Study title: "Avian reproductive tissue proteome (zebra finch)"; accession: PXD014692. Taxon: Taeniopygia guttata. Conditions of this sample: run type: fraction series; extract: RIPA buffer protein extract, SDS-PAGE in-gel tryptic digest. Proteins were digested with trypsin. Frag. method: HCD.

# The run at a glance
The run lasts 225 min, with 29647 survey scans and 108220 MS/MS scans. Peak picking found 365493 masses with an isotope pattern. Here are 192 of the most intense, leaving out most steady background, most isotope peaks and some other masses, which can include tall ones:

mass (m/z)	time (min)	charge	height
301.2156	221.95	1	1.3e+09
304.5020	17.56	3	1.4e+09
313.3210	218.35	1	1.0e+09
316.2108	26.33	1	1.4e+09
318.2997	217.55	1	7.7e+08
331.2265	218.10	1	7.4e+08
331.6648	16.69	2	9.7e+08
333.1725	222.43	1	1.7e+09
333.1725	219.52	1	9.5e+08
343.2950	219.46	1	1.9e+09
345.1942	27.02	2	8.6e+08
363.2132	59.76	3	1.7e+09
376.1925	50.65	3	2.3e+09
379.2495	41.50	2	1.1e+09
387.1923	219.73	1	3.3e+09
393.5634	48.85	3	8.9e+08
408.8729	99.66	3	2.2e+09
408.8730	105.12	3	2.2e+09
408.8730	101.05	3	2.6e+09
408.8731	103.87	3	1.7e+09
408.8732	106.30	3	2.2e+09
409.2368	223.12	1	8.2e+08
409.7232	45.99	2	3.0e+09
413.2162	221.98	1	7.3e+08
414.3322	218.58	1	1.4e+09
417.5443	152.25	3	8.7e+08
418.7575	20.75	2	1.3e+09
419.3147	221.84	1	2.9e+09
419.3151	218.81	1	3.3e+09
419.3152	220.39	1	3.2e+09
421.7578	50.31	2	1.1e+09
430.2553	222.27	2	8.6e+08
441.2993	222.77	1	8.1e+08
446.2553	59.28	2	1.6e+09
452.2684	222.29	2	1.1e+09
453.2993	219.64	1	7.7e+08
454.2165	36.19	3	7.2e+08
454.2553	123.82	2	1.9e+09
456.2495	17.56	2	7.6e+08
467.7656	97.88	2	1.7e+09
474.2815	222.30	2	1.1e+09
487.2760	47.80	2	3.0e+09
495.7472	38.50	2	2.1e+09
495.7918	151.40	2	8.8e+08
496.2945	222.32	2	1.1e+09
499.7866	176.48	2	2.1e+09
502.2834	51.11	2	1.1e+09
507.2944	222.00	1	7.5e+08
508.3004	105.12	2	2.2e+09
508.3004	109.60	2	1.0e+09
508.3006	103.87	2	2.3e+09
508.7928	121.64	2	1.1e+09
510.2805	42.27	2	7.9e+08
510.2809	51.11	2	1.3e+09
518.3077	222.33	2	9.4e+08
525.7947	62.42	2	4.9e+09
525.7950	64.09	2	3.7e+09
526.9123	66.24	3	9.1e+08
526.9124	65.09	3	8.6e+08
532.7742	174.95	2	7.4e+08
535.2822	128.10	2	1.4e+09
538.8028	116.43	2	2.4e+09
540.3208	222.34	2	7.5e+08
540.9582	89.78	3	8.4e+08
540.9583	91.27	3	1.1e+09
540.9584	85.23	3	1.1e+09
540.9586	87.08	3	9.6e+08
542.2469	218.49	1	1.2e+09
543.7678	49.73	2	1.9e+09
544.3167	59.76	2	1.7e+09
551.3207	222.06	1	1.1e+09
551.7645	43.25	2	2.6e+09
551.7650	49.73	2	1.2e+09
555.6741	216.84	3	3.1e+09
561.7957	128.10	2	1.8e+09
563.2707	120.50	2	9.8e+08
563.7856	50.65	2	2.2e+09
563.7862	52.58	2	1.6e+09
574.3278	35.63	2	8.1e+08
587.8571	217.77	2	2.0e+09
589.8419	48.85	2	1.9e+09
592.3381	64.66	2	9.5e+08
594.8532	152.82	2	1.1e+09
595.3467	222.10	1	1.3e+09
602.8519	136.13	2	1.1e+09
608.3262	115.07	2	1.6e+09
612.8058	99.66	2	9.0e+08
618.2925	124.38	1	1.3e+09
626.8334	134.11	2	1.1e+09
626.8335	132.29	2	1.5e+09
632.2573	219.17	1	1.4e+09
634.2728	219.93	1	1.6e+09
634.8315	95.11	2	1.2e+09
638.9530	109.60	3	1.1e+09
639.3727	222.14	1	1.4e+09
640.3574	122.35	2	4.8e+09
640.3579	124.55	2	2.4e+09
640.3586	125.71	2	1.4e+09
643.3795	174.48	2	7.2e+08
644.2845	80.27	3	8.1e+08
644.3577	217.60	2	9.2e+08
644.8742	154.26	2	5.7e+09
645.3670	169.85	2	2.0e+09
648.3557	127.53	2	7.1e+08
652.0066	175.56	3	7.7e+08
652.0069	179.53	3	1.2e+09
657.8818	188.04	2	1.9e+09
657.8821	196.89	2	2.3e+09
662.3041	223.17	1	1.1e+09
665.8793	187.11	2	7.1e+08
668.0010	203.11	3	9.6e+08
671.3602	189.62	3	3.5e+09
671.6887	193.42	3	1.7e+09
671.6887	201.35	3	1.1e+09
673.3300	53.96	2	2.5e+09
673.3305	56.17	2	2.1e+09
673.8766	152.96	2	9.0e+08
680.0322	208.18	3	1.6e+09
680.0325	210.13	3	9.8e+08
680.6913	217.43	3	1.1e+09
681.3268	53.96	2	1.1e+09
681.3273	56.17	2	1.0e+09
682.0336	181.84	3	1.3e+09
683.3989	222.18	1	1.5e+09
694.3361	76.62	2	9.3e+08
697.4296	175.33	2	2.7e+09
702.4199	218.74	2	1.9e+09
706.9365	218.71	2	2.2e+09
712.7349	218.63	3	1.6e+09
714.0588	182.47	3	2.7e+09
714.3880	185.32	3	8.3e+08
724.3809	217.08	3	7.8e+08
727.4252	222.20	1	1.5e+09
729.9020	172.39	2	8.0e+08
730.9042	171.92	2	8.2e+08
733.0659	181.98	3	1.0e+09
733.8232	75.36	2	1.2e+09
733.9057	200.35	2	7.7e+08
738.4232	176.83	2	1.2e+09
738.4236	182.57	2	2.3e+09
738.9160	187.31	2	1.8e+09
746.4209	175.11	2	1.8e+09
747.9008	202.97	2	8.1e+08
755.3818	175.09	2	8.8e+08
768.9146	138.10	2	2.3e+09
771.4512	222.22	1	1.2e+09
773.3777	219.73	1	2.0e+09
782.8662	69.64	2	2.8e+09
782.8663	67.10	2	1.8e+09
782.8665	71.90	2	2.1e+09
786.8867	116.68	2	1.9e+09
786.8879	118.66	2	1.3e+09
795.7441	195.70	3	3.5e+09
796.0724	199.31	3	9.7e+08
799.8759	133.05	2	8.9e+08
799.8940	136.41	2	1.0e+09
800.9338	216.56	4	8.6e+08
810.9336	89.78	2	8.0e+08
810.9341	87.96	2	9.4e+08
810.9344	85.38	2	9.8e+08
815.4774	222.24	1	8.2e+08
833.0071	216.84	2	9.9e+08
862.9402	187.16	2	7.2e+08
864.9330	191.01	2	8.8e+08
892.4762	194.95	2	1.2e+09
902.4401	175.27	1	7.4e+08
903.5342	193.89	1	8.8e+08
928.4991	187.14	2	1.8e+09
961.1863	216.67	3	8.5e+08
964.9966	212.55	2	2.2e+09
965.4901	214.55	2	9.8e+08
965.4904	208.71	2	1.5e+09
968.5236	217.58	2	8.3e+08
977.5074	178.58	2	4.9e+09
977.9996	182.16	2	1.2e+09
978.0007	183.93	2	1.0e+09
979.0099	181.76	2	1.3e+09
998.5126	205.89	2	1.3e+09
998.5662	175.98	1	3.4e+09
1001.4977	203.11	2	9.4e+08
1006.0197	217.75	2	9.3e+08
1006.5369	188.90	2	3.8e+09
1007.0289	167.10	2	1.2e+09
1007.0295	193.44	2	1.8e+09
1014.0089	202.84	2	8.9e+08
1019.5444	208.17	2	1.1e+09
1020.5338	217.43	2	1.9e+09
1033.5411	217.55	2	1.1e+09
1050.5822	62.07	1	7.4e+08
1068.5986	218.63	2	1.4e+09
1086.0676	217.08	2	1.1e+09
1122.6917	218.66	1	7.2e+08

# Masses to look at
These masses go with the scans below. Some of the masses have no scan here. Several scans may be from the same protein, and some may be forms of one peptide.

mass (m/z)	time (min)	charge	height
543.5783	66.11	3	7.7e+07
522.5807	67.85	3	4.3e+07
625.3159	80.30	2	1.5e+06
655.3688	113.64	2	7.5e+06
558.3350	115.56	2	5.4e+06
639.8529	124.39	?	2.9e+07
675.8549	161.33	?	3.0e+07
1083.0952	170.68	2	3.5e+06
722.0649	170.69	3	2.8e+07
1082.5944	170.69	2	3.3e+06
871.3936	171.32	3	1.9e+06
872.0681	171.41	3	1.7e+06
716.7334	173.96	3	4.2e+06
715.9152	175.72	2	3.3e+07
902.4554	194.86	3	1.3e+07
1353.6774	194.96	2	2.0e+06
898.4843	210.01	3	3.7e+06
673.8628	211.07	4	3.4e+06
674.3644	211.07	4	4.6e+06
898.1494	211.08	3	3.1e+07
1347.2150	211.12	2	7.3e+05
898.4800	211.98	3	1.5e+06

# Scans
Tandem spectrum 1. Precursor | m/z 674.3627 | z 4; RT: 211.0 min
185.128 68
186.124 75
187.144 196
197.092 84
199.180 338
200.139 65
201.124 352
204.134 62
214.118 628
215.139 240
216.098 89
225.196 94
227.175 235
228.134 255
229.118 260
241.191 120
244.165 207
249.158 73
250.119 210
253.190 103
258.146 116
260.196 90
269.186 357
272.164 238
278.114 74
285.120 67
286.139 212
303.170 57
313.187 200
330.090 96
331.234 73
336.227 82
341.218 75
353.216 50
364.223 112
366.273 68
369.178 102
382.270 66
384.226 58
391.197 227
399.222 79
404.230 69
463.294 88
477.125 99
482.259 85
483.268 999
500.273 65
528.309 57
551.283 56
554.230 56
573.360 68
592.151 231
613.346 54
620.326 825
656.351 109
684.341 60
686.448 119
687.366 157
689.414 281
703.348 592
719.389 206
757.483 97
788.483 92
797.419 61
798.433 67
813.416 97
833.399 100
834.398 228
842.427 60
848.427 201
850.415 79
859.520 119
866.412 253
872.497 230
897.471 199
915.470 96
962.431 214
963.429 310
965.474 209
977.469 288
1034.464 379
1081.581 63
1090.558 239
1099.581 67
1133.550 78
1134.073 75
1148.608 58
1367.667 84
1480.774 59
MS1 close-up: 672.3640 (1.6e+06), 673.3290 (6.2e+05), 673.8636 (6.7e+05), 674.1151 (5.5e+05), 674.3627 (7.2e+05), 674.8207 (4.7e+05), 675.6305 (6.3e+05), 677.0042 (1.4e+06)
Matches:
1) IDGITLSQSLAIINYLEEVHPNPR as its M+2 isotope: 0.99
Protein: Maleylacetoacetate isomerase (GSTZ1, A0A674GU85)
Fragment matches:
201.124  a2
229.118  b2
258.146  a3
286.139  b3
341.218  internal IIN
391.197  internal INY
399.222  b4
482.259  b5-H2O
483.268  y4
500.273  b5
613.346  b6
620.326  y5
684.341  y11^2
719.389  y6
797.419  y13^2
848.427  y7
897.471  b9-H2O
915.470  b9
977.469  y8
1081.581  b11-H2O
1090.558  y9
1099.581  b11
1367.667  y11
1480.774  y12

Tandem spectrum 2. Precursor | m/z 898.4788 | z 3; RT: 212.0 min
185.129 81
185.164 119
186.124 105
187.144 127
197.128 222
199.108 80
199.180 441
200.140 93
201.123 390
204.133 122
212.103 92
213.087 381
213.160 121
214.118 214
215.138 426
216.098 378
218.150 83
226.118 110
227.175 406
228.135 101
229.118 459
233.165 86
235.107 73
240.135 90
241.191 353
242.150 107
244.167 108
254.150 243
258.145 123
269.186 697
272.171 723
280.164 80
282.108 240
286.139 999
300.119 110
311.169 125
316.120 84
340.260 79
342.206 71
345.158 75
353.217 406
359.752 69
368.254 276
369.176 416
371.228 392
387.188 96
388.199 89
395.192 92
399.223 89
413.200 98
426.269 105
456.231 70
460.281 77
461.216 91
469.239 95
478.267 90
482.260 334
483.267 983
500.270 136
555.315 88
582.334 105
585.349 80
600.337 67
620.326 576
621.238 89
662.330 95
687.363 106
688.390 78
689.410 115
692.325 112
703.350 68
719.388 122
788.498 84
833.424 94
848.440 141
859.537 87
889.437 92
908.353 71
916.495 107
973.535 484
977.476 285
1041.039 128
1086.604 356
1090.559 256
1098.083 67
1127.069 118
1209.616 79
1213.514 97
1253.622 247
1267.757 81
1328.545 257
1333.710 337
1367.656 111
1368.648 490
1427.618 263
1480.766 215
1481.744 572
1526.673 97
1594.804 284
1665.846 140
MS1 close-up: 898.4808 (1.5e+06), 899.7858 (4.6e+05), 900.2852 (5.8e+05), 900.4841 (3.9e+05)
Matches:
1) IDGITLSQSLAIIN(deam)YLEEVHPNPR: 0.99
Protein: Maleylacetoacetate isomerase (GSTZ1, A0A674GU85)
Fragment matches:
201.123  a2
229.118  b2
258.145  a3
272.171  y2
286.139  b3
371.228  a4
387.188  internal DGIT
399.223  b4
482.260  b5-H2O
483.267  y4
500.270  b5
620.326  y5
719.388  y6
833.424  y14^2
848.440  y7
977.476  y8
1041.039  y18^2
1090.559  y9
1253.622  y10
1368.648  y11
1481.744  y12
1594.804  y13
1665.846  y14

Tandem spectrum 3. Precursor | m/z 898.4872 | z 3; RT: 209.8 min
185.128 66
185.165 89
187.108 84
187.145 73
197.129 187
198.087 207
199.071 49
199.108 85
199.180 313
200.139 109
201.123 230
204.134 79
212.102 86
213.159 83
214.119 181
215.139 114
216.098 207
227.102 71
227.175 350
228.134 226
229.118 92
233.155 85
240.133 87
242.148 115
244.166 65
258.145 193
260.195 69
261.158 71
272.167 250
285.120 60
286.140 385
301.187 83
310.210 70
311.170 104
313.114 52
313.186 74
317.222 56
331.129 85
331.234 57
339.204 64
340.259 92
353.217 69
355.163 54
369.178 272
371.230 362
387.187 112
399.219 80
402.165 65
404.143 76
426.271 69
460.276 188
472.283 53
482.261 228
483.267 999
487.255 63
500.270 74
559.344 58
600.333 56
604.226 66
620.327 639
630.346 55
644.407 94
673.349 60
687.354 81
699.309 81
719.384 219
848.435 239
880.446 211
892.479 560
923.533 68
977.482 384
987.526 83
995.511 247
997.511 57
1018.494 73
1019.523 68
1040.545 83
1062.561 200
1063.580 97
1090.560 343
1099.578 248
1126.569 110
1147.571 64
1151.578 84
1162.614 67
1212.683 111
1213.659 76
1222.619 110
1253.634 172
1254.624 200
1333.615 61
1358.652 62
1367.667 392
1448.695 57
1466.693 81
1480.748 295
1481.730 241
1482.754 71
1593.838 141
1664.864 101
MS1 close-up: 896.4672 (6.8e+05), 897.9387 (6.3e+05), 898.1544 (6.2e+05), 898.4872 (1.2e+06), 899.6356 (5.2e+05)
Matches:
1) IDGITLSQSLAIINYLEEVHPNPR as its M+1 isotope: 0.99
Protein: Maleylacetoacetate isomerase (GSTZ1, A0A674GU85)
Fragment matches:
185.128  internal LA
187.145  internal IT-CO
197.129  internal IT-H2O
198.087  internal SQ-H2O
199.180  internal II-CO
200.139  internal IN-CO
201.123  a2
212.102  internal PN
215.139  internal IT
216.098  internal SQ
227.175  internal II
228.134  internal IN
229.118  b2
258.145  a3
272.167  y2
286.140  b3
371.230  a4
387.187  internal DGIT
399.219  b4
482.261  b5-H2O
483.267  y4
500.270  b5
620.327  y5
719.384  y6
848.435  y7
892.479  precursor-NH3^3
977.482  y8
1040.545  y18^2
1090.560  y9
1212.683  b12
1253.634  y10
1367.667  y11
1480.748  y12
1593.838  y13
1664.864  y14

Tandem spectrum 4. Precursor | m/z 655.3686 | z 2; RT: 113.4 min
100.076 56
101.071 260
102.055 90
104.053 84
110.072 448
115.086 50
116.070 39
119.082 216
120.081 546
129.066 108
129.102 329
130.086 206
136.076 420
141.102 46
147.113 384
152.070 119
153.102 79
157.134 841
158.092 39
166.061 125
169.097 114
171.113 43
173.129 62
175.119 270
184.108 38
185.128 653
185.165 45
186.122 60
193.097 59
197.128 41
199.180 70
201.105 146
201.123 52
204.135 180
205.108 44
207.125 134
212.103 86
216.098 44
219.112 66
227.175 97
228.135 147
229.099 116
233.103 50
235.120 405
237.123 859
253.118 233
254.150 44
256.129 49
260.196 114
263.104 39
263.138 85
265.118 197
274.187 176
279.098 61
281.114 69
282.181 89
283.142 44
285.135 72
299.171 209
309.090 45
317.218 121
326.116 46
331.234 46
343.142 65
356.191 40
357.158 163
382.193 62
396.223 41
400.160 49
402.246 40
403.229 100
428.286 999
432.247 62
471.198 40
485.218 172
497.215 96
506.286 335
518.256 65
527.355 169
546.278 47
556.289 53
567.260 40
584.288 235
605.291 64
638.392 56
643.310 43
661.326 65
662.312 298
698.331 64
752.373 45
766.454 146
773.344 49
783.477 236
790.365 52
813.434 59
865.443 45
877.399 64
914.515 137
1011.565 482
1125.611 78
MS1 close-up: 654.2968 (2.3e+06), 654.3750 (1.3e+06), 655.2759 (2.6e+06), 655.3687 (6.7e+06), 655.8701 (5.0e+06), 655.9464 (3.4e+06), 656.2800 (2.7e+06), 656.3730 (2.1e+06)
Matches:
1) ALNPMQQVPALK: 0.99
Protein: Maleylacetoacetate isomerase (GSTZ1, A0A674GU85)
Fragment matches:
101.071  immonium Q
104.053  immonium M
129.102  y1-H2O
130.086  y1-NH3
147.113  y1
157.134  a2
185.128  b2
260.196  y2
282.181  internal PAL
299.171  b3
331.234  y3
343.142  internal NPM
356.191  internal QQV
357.158  internal PMQ
396.223  b4
428.286  y4
471.198  internal NPMQ
485.218  internal PMQQ
506.286  y9^2
527.355  y5
584.288  internal PMQQV
638.392  y6-NH3
783.477  y7
914.515  y8
1011.565  y9
1125.611  y10

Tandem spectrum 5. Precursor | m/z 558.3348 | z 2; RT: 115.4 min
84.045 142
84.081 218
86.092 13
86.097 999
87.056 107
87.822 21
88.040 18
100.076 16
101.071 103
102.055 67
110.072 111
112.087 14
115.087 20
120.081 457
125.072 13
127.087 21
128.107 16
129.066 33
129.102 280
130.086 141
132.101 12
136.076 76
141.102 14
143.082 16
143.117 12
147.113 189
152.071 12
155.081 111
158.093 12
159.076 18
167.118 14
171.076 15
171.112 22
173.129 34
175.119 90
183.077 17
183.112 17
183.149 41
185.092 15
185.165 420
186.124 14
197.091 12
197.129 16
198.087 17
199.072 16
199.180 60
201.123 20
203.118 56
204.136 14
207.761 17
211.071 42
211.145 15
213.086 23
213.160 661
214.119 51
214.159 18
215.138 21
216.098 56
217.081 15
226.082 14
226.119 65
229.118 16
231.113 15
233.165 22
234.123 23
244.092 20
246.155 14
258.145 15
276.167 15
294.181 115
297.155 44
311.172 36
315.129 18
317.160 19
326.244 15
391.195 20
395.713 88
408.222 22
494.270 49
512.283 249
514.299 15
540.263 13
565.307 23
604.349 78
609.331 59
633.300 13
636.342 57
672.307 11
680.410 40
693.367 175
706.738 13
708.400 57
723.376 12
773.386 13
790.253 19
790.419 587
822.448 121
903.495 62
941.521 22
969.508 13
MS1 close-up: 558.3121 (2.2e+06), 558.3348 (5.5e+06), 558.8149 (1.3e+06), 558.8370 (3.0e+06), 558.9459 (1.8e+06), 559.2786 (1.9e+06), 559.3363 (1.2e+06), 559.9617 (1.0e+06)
Matches:
1) VLLPGAATFAR: 0.99
Protein: Guanine nucleotide exchange factor MSS4 (RABIF, A0A674HE02)
Fragment matches:
86.097  immonium L/I
101.071  internal GA-CO
112.087  immonium R-NH3
115.087  internal AA-CO
120.081  immonium F
127.087  internal PG-CO
129.066  internal GA
143.082  internal AA
155.081  internal PG
158.093  y1-NH3
175.119  y1
183.149  internal LP-CO
185.165  a2
211.145  internal LP
213.160  b2
226.119  internal PGA
246.155  y2
297.155  internal PGAA
326.244  b3
391.195  internal AATF
395.713  y8^2
494.270  y4
565.307  y5
636.342  y6
693.367  y7
773.386  y8-NH3
790.419  y8
903.495  y9

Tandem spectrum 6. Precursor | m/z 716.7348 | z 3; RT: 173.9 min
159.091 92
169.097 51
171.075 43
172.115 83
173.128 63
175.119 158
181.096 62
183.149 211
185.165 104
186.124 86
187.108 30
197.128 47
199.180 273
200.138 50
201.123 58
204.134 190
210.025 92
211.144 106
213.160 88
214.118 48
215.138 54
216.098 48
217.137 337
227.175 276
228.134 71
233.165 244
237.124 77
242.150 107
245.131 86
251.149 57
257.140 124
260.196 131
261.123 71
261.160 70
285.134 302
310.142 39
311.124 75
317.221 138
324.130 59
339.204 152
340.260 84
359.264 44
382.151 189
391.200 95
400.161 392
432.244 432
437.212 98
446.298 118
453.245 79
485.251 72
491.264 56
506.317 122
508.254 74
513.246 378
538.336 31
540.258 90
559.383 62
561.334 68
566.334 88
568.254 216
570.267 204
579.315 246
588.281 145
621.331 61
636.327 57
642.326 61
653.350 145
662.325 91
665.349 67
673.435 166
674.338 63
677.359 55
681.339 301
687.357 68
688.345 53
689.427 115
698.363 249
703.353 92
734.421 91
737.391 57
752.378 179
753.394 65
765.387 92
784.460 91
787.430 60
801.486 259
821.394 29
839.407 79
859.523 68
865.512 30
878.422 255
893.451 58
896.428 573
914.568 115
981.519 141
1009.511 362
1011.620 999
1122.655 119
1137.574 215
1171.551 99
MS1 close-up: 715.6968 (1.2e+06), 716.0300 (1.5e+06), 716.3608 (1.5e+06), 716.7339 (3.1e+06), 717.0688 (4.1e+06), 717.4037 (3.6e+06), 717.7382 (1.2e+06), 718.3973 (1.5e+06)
Matches:
1) MIADHIASGIQPLQNLSVLK: 0.99
Protein: Maleylacetoacetate isomerase (GSTZ1, A0A674GU85)
Fragment matches:
215.138  y4-NH3^2
216.098  internal ASG
217.137  a2
245.131  b2
260.196  y2
324.130  internal ADH
339.204  internal IQP
359.264  y3
437.212  internal IADH
446.298  y4
453.245  internal PLQN
506.317  y9^2
540.258  a5
559.383  y5
561.334  y10-H2O^2
566.334  internal PLQNL
568.254  b5
665.349  b13-H2O^2
673.435  y6
681.339  b6
734.421  y14^2
752.378  b7
784.460  y7-NH3
801.486  y7
821.394  b8-H2O
839.407  b8
878.422  b9-H2O
896.428  b9
914.568  y8
981.519  a10
1009.511  b10
1011.620  y9
1122.655  y10-NH3
1137.574  b11

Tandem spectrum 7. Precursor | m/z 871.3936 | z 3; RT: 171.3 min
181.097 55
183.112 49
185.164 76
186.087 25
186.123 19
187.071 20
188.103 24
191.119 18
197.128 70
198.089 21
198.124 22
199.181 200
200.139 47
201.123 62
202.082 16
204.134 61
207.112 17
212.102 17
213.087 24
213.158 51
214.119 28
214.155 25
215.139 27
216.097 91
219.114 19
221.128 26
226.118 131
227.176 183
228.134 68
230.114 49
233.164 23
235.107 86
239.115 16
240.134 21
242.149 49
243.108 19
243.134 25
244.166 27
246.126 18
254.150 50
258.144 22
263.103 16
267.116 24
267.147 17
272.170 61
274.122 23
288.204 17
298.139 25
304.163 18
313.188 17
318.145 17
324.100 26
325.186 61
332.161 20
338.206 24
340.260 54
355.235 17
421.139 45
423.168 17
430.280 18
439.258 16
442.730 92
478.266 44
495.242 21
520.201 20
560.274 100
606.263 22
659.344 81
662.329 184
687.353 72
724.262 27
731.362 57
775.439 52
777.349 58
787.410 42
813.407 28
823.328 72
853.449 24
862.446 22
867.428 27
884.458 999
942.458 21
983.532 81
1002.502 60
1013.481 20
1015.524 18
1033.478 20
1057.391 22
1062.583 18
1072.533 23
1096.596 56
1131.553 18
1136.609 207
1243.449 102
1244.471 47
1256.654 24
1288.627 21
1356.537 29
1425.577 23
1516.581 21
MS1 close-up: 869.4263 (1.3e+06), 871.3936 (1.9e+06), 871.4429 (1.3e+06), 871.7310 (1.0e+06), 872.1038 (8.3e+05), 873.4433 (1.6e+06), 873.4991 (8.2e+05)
Matches:
1) YC(cam)VGDEVSM(ox)ADLC(cam)LVPQVANAER: 0.99
Protein: Maleylacetoacetate isomerase (GSTZ1, A0A674GU85)
Fragment matches:
188.103  y3^2
304.163  y2
324.100  b2
325.186  internal VPQ
421.139  internal SM(ox)AD
423.168  b3
442.730  y8^2
560.274  y5
659.344  y6
724.262  b6
787.410  y7
823.328  b7
867.428  y8-NH3
884.458  y8
983.532  y9
1057.391  b9
1096.596  y10
1243.449  b11
1256.654  y11
1356.537  b12
1516.581  b13

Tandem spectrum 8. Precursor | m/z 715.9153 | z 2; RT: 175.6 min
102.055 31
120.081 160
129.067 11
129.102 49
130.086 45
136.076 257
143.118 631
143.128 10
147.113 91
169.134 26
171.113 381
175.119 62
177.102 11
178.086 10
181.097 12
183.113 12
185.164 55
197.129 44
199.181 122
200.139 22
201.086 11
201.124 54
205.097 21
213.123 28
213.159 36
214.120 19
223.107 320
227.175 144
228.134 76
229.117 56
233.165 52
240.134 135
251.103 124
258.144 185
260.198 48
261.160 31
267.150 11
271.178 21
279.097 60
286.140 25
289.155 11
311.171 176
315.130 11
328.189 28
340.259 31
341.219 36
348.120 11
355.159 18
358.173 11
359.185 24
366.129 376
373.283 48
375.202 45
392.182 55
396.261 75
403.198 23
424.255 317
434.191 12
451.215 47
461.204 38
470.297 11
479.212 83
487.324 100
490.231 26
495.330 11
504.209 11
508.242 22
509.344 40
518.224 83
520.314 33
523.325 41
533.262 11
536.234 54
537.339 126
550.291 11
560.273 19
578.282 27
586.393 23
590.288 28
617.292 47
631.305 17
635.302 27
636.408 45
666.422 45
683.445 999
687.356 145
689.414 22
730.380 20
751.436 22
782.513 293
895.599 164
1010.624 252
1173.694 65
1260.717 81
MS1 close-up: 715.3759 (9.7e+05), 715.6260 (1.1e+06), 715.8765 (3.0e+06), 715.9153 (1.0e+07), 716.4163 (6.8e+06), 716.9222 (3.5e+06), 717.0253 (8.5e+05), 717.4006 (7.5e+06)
Matches:
1) GISYDLVPVNLIK: 0.99
Protein: Maleylacetoacetate isomerase (GSTZ1, A0A674GU85)
Fragment matches:
129.102  y1-H2O
130.086  y1-NH3
136.076  immonium Y
143.118  a2
147.113  y1
169.134  internal VP-CO
171.113  b2
183.113  internal IS-H2O
185.164  internal LV-CO
197.129  internal VP
199.181  internal LI-CO
200.139  internal NL-CO
201.124  internal IS
213.159  internal LV
214.120  internal VN
223.107  internal SY-CO
227.175  internal LI
228.134  internal NL
229.117  internal DL
240.134  b3-H2O
251.103  internal SY
258.144  b3
260.198  y2
279.097  internal YD
311.171  internal PVN
328.189  internal DLV
341.219  internal NLI
348.120  internal SYD-H2O
366.129  internal SYD
373.283  y3
392.182  internal YDL
403.198  b4-H2O
424.255  internal PVNL
470.297  y4-NH3
479.212  internal ISYD
487.324  y4
508.242  a5
518.224  b5-H2O
536.234  b5
537.339  internal PVNLI
586.393  y5
631.305  b6-H2O
666.422  y6-NH3
683.445  y6
730.380  b7-H2O
782.513  y7
895.599  y8
1010.624  y9
1173.694  y10
1260.717  y11

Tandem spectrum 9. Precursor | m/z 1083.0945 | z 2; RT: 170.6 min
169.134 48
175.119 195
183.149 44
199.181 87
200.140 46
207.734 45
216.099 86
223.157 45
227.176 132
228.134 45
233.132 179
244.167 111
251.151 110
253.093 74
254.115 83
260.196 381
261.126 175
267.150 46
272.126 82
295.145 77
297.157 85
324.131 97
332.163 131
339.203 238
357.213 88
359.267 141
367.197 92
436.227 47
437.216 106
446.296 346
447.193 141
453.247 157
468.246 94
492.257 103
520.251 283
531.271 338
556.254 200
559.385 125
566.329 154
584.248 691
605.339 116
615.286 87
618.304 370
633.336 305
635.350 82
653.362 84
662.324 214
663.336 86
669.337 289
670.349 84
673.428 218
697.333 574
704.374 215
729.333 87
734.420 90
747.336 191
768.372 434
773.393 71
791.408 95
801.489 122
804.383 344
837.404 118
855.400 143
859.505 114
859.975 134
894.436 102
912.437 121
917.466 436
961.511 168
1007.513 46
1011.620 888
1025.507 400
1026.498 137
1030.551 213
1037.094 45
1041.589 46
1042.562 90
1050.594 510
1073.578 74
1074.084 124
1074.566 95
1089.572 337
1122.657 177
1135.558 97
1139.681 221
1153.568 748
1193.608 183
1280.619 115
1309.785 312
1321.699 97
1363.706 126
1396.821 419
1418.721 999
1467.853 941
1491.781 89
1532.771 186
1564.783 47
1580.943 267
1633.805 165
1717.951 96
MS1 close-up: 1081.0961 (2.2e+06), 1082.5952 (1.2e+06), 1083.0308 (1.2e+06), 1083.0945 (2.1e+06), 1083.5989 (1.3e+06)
Matches:
1) M(ox)IADHIASGIQPLQNLSVLK as its M+1 isotope: 0.99
Protein: Maleylacetoacetate isomerase (GSTZ1, A0A674GU85)
Fragment matches:
200.140  internal NL-CO
216.099  internal ASG
223.157  internal HI-CO
228.134  internal NL
233.132  a2
251.151  internal HI
253.093  internal DH
260.196  y2
261.126  b2
324.131  internal ADH
332.163  b3
339.203  internal IQP
359.267  y3
437.216  internal IADH
446.296  y4
447.193  b4
453.247  internal PLQN
520.251  b5-CH4SO
556.254  a5
559.385  y5
566.329  internal PLQNL
584.248  b5
633.336  b6-CH4SO
653.362  internal PLQNLS
669.337  a6
673.428  y6
697.333  b6
704.374  b7-CH4SO
734.420  y14^2
768.372  b7
791.408  b8-CH4SO
801.489  y7
837.404  b8-H2O
855.400  b8
859.505  y16^2
912.437  b9
961.511  b10-CH4SO
1007.513  b10-H2O
1011.620  y9
1025.507  b10
1050.594  precursor-CH4SO^2
1073.578  precursor-H2O^2
1074.084  precursor-NH3^2
1089.572  b11-CH4SO
1122.657  y10-NH3
1135.558  b11-H2O
1139.681  y10
1153.568  b11
1309.785  y12
1363.706  b13
1396.821  y13
1467.853  y14
1491.781  b14
1580.943  y15

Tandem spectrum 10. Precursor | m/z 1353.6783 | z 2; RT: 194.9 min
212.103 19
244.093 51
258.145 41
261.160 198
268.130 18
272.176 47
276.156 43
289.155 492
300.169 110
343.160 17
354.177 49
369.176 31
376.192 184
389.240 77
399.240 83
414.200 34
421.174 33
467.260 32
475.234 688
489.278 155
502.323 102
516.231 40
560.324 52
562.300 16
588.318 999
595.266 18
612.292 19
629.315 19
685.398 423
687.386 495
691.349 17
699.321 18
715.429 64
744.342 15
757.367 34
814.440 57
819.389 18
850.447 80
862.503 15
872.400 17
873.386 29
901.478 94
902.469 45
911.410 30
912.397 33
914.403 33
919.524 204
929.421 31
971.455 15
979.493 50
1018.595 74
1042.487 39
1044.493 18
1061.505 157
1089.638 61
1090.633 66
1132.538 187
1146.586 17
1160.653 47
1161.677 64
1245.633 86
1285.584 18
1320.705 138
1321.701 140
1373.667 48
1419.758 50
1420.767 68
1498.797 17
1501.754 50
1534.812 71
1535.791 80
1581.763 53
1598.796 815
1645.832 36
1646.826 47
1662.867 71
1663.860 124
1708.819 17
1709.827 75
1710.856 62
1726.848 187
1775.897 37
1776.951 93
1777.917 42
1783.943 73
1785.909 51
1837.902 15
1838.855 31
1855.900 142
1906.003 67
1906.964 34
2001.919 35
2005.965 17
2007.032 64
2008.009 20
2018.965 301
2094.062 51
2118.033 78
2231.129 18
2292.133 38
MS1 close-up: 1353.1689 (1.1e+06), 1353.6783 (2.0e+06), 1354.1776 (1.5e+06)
Matches:
1) AVENPTSTEIQ(deam)DVC(cam)AAVGFNVLLEK as its M+1 isotope: 0.75
2) AVENPTSTEIQDVC(cam)AAVGFNVLLEK as its M+2 isotope: 0.15
Protein: Signal recognition particle 19 kDa protein (SRP19, A0A674GVB2)
Fragment matches for the first candidate:
258.145  y2-H2O
276.156  y2
389.240  y3
414.200  b4
502.323  y4
595.266  b6-NH3
612.292  b6
699.321  b7
715.429  y6
862.503  y7
911.410  b9-H2O
912.397  b9-NH3
919.524  y8
929.421  b9
1018.595  y9
1042.487  b10
1089.638  y10
1090.633  y10 isotope
1146.586  y21^2
1160.653  y11
1320.705  y12
1321.701  y12 isotope
1419.758  y13
1420.767  y13 isotope
1534.812  y14
1645.832  y15-H2O
1646.826  y15-NH3
1663.860  y15
1776.951  y16
2007.032  y18
2094.062  y19
2292.133  y21

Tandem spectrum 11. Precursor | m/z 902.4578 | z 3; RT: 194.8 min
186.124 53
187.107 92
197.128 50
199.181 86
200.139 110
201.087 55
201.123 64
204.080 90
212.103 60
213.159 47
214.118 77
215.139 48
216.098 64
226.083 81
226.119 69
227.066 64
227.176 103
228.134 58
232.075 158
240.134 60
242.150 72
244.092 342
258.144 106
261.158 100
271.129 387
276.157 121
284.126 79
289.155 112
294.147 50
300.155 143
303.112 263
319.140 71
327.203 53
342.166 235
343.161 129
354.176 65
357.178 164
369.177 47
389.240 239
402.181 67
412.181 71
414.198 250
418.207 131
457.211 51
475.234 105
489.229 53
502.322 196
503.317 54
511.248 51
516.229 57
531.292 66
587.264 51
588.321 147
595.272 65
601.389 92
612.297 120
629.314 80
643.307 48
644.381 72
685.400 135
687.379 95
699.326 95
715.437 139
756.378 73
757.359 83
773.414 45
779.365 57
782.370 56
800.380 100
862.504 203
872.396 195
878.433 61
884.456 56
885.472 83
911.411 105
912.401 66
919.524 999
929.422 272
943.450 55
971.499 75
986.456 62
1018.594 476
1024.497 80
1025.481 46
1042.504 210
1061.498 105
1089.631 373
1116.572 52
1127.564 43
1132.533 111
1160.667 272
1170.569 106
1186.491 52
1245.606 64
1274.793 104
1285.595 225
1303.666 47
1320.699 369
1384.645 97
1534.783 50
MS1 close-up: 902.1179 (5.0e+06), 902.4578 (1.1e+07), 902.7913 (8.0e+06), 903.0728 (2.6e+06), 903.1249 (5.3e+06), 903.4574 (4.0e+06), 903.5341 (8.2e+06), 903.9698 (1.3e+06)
Matches:
1) AVENPTSTEIQDVC(cam)AAVGFNVLLEK as its M+1 isotope: 0.99
Protein: Signal recognition particle 19 kDa protein (SRP19, A0A674GVB2)
Fragment matches:
186.124  internal NV-CO
199.181  internal LL-CO
204.080  internal C(cam)A-CO
212.103  internal NP
213.159  internal VL
214.118  internal NV
216.098  internal EN-CO
226.083  internal EN-H2O
227.176  internal LL
228.134  internal AVG
232.075  internal C(cam)A
242.150  internal IQ
244.092  internal EN
258.144  y2-H2O
276.157  y2
300.155  b3
303.112  internal C(cam)AA
319.140  internal GFN
327.203  internal NVL
343.161  internal VEN
357.178  internal IQD
389.240  y3
402.181  internal VC(cam)AA
414.198  b4
418.207  internal VGFN
502.322  y4
511.248  b5
516.229  internal PTSTE
595.272  b6-NH3
601.389  y5
612.297  b6
629.314  internal PTSTEI
699.326  b7
715.437  y6
782.370  b8-H2O
800.380  b8
862.504  y7
911.411  b9-H2O
912.401  b9-NH3
919.524  y8
929.422  b9
1018.594  y9
1024.497  b10-H2O
1025.481  b10-NH3
1042.504  b10
1089.631  y10
1160.667  y11
1170.569  b11
1285.595  b12
1303.666  y12-NH3
1320.699  y12
1384.645  b13
1534.783  y14

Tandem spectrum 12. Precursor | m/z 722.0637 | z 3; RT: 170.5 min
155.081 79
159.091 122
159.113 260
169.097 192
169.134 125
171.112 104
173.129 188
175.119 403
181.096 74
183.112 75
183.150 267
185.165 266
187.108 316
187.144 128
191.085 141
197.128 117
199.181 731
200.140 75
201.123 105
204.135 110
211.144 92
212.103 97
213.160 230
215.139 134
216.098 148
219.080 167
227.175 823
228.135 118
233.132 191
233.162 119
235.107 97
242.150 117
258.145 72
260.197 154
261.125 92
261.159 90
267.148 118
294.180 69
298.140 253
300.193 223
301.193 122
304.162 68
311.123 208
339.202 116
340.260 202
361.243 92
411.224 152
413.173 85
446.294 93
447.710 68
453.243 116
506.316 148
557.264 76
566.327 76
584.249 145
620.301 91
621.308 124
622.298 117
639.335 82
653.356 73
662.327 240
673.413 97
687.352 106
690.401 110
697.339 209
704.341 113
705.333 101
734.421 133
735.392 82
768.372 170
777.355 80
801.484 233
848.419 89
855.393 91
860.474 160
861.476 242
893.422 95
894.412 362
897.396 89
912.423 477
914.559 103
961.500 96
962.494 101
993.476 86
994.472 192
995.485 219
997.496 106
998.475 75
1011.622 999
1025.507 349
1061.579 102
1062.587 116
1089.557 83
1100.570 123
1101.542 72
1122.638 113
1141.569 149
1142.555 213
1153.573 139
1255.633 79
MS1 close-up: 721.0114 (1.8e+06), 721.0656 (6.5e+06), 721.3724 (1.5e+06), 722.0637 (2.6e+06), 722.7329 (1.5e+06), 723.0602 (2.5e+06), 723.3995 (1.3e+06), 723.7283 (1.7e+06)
Against scan 6, this peptide measures about 15.99 Da heavier. The peaks in common include that scan's y2, y4, y7, y8, y9, y9^2 and y14^2. Moved by the same mass: scan 6's b2 to 261.125, b5 to 584.249, b6 to 697.339, b7 to 768.372, b8 to 855.393.
Matches:
1) M(ox)IADHIASGIQPLQNLSVLK: 0.99
Protein: Maleylacetoacetate isomerase (GSTZ1, A0A674GU85)
Fragment matches:
197.128  b2-CH4SO
215.139  y4-NH3^2
216.098  internal ASG
233.132  a2
258.145  internal SGI
260.197  y2
261.125  b2
300.193  internal LSV
339.202  internal IQP
446.294  y4
447.710  b9-H2O^2
453.243  internal PLQN
506.316  y9^2
566.327  internal PLQNL
584.249  b5
673.413  y6
690.401  y13-NH3^2
697.339  b6
734.421  y14^2
768.372  b7
801.484  y7
855.393  b8
894.412  b9-H2O
912.423  b9
914.559  y8
1011.622  y9
1025.507  b10
1122.638  y10-NH3
1153.573  b11

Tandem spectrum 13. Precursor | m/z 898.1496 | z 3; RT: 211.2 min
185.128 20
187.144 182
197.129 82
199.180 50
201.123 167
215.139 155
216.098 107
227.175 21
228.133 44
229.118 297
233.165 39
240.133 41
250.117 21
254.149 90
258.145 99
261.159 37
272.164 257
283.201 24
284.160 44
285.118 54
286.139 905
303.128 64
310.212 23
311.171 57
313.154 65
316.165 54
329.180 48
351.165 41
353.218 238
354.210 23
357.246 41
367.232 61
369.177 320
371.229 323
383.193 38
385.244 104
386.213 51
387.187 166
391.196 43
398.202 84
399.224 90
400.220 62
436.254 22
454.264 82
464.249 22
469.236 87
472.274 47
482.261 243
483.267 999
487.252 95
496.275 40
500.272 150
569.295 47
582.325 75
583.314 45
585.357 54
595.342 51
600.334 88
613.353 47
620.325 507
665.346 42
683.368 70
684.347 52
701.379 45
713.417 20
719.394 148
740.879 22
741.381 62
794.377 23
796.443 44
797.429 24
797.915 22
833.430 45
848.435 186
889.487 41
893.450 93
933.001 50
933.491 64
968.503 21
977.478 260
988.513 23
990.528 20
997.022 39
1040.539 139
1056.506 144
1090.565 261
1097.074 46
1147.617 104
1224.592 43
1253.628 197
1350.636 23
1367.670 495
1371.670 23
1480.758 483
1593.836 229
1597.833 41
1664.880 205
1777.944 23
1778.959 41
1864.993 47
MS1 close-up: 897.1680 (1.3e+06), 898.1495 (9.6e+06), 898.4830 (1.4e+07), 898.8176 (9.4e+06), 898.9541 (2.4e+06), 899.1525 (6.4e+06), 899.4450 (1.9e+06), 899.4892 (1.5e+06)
Compared with scan 2, this peptide measures about 0.99 Da lighter. The peaks in common include that scan's b5, y4, y5, y6, y7, y8, y9 and y10. Shifted by that mass, divided by the ion's charge: that scan's y11 to 1367.670, y12 to 1480.758, y13 to 1593.836, y14 to 1664.880, y18^2 to 1040.539.
Matches:
1) IDGITLSQSLAIINYLEEVHPNPR: 0.99
Protein: Maleylacetoacetate isomerase (GSTZ1, A0A674GU85)
Fragment matches:
185.128  internal LA
187.144  internal IT-CO
197.129  internal IT-H2O
199.180  internal II-CO
201.123  a2
215.139  internal IT
216.098  internal SQ
227.175  internal II
228.133  internal IN
229.118  b2
258.145  a3
285.118  internal SQS-H2O
286.139  b3
303.128  internal SQS
311.171  internal LSQ-H2O
329.180  internal LSQ
371.229  a4
385.244  internal GITL
386.213  y3
387.187  internal DGIT
391.196  internal INY
399.224  b4
400.220  internal QSLA
472.274  a5
482.261  b5-H2O
483.267  y4
500.272  b5
585.357  a6
595.342  b6-H2O
613.353  b6
620.325  y5
684.347  y11^2
719.394  y6
740.879  y12^2
797.429  y13^2
848.435  y7
889.487  y15^2
933.001  y16^2
977.478  y8
988.513  y17-NH3^2
997.022  y17^2
1040.539  y18^2
1090.565  y9
1097.074  y19^2
1147.617  y20^2
1253.628  y10
1350.636  y11-NH3
1367.670  y11
1480.758  y12
1593.836  y13
1664.880  y14
1777.944  y15
1778.959  y15 isotope
1864.993  y16

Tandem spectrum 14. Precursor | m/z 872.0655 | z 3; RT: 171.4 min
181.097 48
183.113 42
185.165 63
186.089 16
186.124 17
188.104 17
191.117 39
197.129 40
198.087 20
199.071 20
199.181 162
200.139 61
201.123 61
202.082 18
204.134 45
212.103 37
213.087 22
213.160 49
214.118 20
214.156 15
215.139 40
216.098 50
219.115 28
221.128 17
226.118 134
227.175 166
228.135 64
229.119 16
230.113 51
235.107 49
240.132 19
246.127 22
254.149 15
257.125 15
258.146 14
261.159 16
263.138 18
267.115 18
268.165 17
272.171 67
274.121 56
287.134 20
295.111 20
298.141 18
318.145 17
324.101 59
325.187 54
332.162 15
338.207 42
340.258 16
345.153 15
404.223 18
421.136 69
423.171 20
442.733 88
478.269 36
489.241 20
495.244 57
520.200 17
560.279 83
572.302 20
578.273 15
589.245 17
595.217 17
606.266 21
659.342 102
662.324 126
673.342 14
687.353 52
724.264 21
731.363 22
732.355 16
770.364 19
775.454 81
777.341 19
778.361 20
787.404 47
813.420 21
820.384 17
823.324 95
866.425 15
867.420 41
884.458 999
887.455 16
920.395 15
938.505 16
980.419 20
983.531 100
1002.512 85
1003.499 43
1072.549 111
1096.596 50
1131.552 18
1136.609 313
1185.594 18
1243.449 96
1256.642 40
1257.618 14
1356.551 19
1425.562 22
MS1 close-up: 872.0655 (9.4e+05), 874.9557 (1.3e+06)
Matches:
1) YC(cam)VGDEVSM(ox)ADLC(cam)LVPQVANAER as its M+2 isotope: 0.99
Protein: Maleylacetoacetate isomerase (GSTZ1, A0A674GU85)
Fragment matches:
188.104  y3^2
257.125  internal ANA
287.134  y2-NH3
324.101  b2
325.187  internal VPQ
421.136  internal SM(ox)AD
423.171  b3
442.733  y8^2
489.241  y4
560.279  y5
595.217  b5
659.342  y6
724.264  b6
770.364  y7-NH3
787.404  y7
823.324  b7
867.420  y8-NH3
884.458  y8
983.531  y9
1096.596  y10
1243.449  b11
1256.642  y11
1356.551  b12

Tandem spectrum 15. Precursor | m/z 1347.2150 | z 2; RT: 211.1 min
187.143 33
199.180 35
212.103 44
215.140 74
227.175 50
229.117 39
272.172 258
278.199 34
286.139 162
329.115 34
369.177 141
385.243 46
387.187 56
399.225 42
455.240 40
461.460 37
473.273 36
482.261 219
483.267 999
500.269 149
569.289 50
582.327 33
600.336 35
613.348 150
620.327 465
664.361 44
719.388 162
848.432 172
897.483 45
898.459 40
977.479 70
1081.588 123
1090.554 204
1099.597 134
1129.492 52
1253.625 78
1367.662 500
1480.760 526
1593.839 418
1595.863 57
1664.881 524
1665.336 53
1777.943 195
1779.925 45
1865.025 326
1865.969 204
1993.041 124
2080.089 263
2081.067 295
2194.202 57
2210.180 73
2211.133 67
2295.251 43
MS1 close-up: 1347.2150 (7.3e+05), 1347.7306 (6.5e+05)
Matches:
1) IDGITLSQSLAIINYLEEVHPNPR as its M+1 isotope: 0.99
Protein: Maleylacetoacetate isomerase (GSTZ1, A0A674GU85)
Fragment matches:
187.143  internal IT-CO
199.180  internal II-CO
212.103  internal PN
215.140  internal IT
227.175  internal II
229.117  b2
272.172  y2
286.139  b3
385.243  internal GITL
387.187  internal DGIT
399.225  b4
482.261  b5-H2O
483.267  y4
500.269  b5
613.348  b6
620.327  y5
719.388  y6
848.432  y7
897.483  b9-H2O
898.459  b9-NH3
977.479  y8
1081.588  b11-H2O
1090.554  y9
1099.597  b11
1253.625  y10
1367.662  y11
1480.760  y12
1593.839  y13
1664.881  y14
1777.943  y15
1865.025  y16
1993.041  y17
2080.089  y18
2210.180  b20

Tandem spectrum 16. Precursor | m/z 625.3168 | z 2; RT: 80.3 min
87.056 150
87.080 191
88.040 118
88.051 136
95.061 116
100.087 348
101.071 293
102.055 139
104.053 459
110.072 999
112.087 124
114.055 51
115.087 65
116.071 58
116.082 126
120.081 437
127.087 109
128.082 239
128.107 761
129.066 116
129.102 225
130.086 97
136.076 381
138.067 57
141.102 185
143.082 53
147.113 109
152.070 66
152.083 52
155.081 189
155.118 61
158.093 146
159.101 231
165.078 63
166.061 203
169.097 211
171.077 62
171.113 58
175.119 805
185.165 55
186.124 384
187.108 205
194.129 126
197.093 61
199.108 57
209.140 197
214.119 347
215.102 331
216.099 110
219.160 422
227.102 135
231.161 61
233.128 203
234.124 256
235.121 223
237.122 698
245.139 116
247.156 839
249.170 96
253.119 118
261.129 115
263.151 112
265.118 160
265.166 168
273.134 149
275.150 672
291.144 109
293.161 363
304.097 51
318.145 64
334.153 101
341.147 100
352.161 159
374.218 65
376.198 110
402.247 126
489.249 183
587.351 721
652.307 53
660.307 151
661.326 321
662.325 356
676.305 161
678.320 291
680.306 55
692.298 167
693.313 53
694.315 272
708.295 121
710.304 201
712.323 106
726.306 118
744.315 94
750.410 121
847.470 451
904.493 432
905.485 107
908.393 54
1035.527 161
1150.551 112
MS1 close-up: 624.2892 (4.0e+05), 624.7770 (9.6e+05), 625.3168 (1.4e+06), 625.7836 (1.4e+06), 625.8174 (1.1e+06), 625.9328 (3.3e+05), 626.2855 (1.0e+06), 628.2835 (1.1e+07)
Matches:
1) VDMGPYPTITR: 0.99
Protein: Maleylacetoacetate isomerase (GSTZ1, A0A674GU85)
Fragment matches:
88.040  immonium D
104.053  immonium M
112.087  immonium R-NH3
136.076  immonium Y
158.093  y1-NH3
175.119  y1
187.108  a2
197.093  b2-H2O
215.102  b2
304.097  internal DMG
318.145  a3
587.351  y5
750.410  y6
847.470  y7
904.493  y8
1035.527  y9
1150.551  y10

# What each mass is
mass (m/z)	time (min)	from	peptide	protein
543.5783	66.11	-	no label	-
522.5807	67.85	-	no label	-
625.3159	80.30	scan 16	VDMGPYPTITR	GSTZ1
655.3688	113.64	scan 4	ALNPMQQVPALK	GSTZ1
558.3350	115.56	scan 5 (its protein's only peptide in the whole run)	VLLPGAATFAR	RABIF (rests on one peptide)
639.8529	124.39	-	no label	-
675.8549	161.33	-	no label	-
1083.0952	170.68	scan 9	M(ox)IADHIASGIQPLQNLSVLK as its M+1 isotope	GSTZ1
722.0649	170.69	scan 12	M(ox)IADHIASGIQPLQNLSVLK	GSTZ1
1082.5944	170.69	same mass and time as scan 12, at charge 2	M(ox)IADHIASGIQPLQNLSVLK	GSTZ1
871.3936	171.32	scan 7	YC(cam)VGDEVSM(ox)ADLC(cam)LVPQVANAER	GSTZ1
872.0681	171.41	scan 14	YC(cam)VGDEVSM(ox)ADLC(cam)LVPQVANAER as its M+2 isotope	GSTZ1
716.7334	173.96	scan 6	MIADHIASGIQPLQNLSVLK	GSTZ1
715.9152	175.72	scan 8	GISYDLVPVNLIK	GSTZ1
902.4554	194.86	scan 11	AVENPTSTEIQDVC(cam)AAVGFNVLLEK as its M+1 isotope	SRP19
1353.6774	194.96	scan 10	AVENPTSTEIQ(deam)DVC(cam)AAVGFNVLLEK as its M+1 isotope (uncertain)	SRP19
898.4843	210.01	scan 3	IDGITLSQSLAIINYLEEVHPNPR as its M+1 isotope	GSTZ1
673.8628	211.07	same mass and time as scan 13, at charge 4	IDGITLSQSLAIINYLEEVHPNPR	GSTZ1
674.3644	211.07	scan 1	IDGITLSQSLAIINYLEEVHPNPR as its M+2 isotope	GSTZ1
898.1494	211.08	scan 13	IDGITLSQSLAIINYLEEVHPNPR	GSTZ1
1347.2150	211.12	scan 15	IDGITLSQSLAIINYLEEVHPNPR as its M+1 isotope	GSTZ1
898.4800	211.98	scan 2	IDGITLSQSLAIIN(deam)YLEEVHPNPR	GSTZ1

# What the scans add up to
- Scans 1, 2, 3, 4, 6, 7, 8, 9, 12, 13, 14, 15 and 16: 6 peptides of Maleylacetoacetate isomerase (GSTZ1, A0A674GU85). These scans cover residues 31-43, 55-90, 104-123, 155-177 and 180-190 of its 218 residues.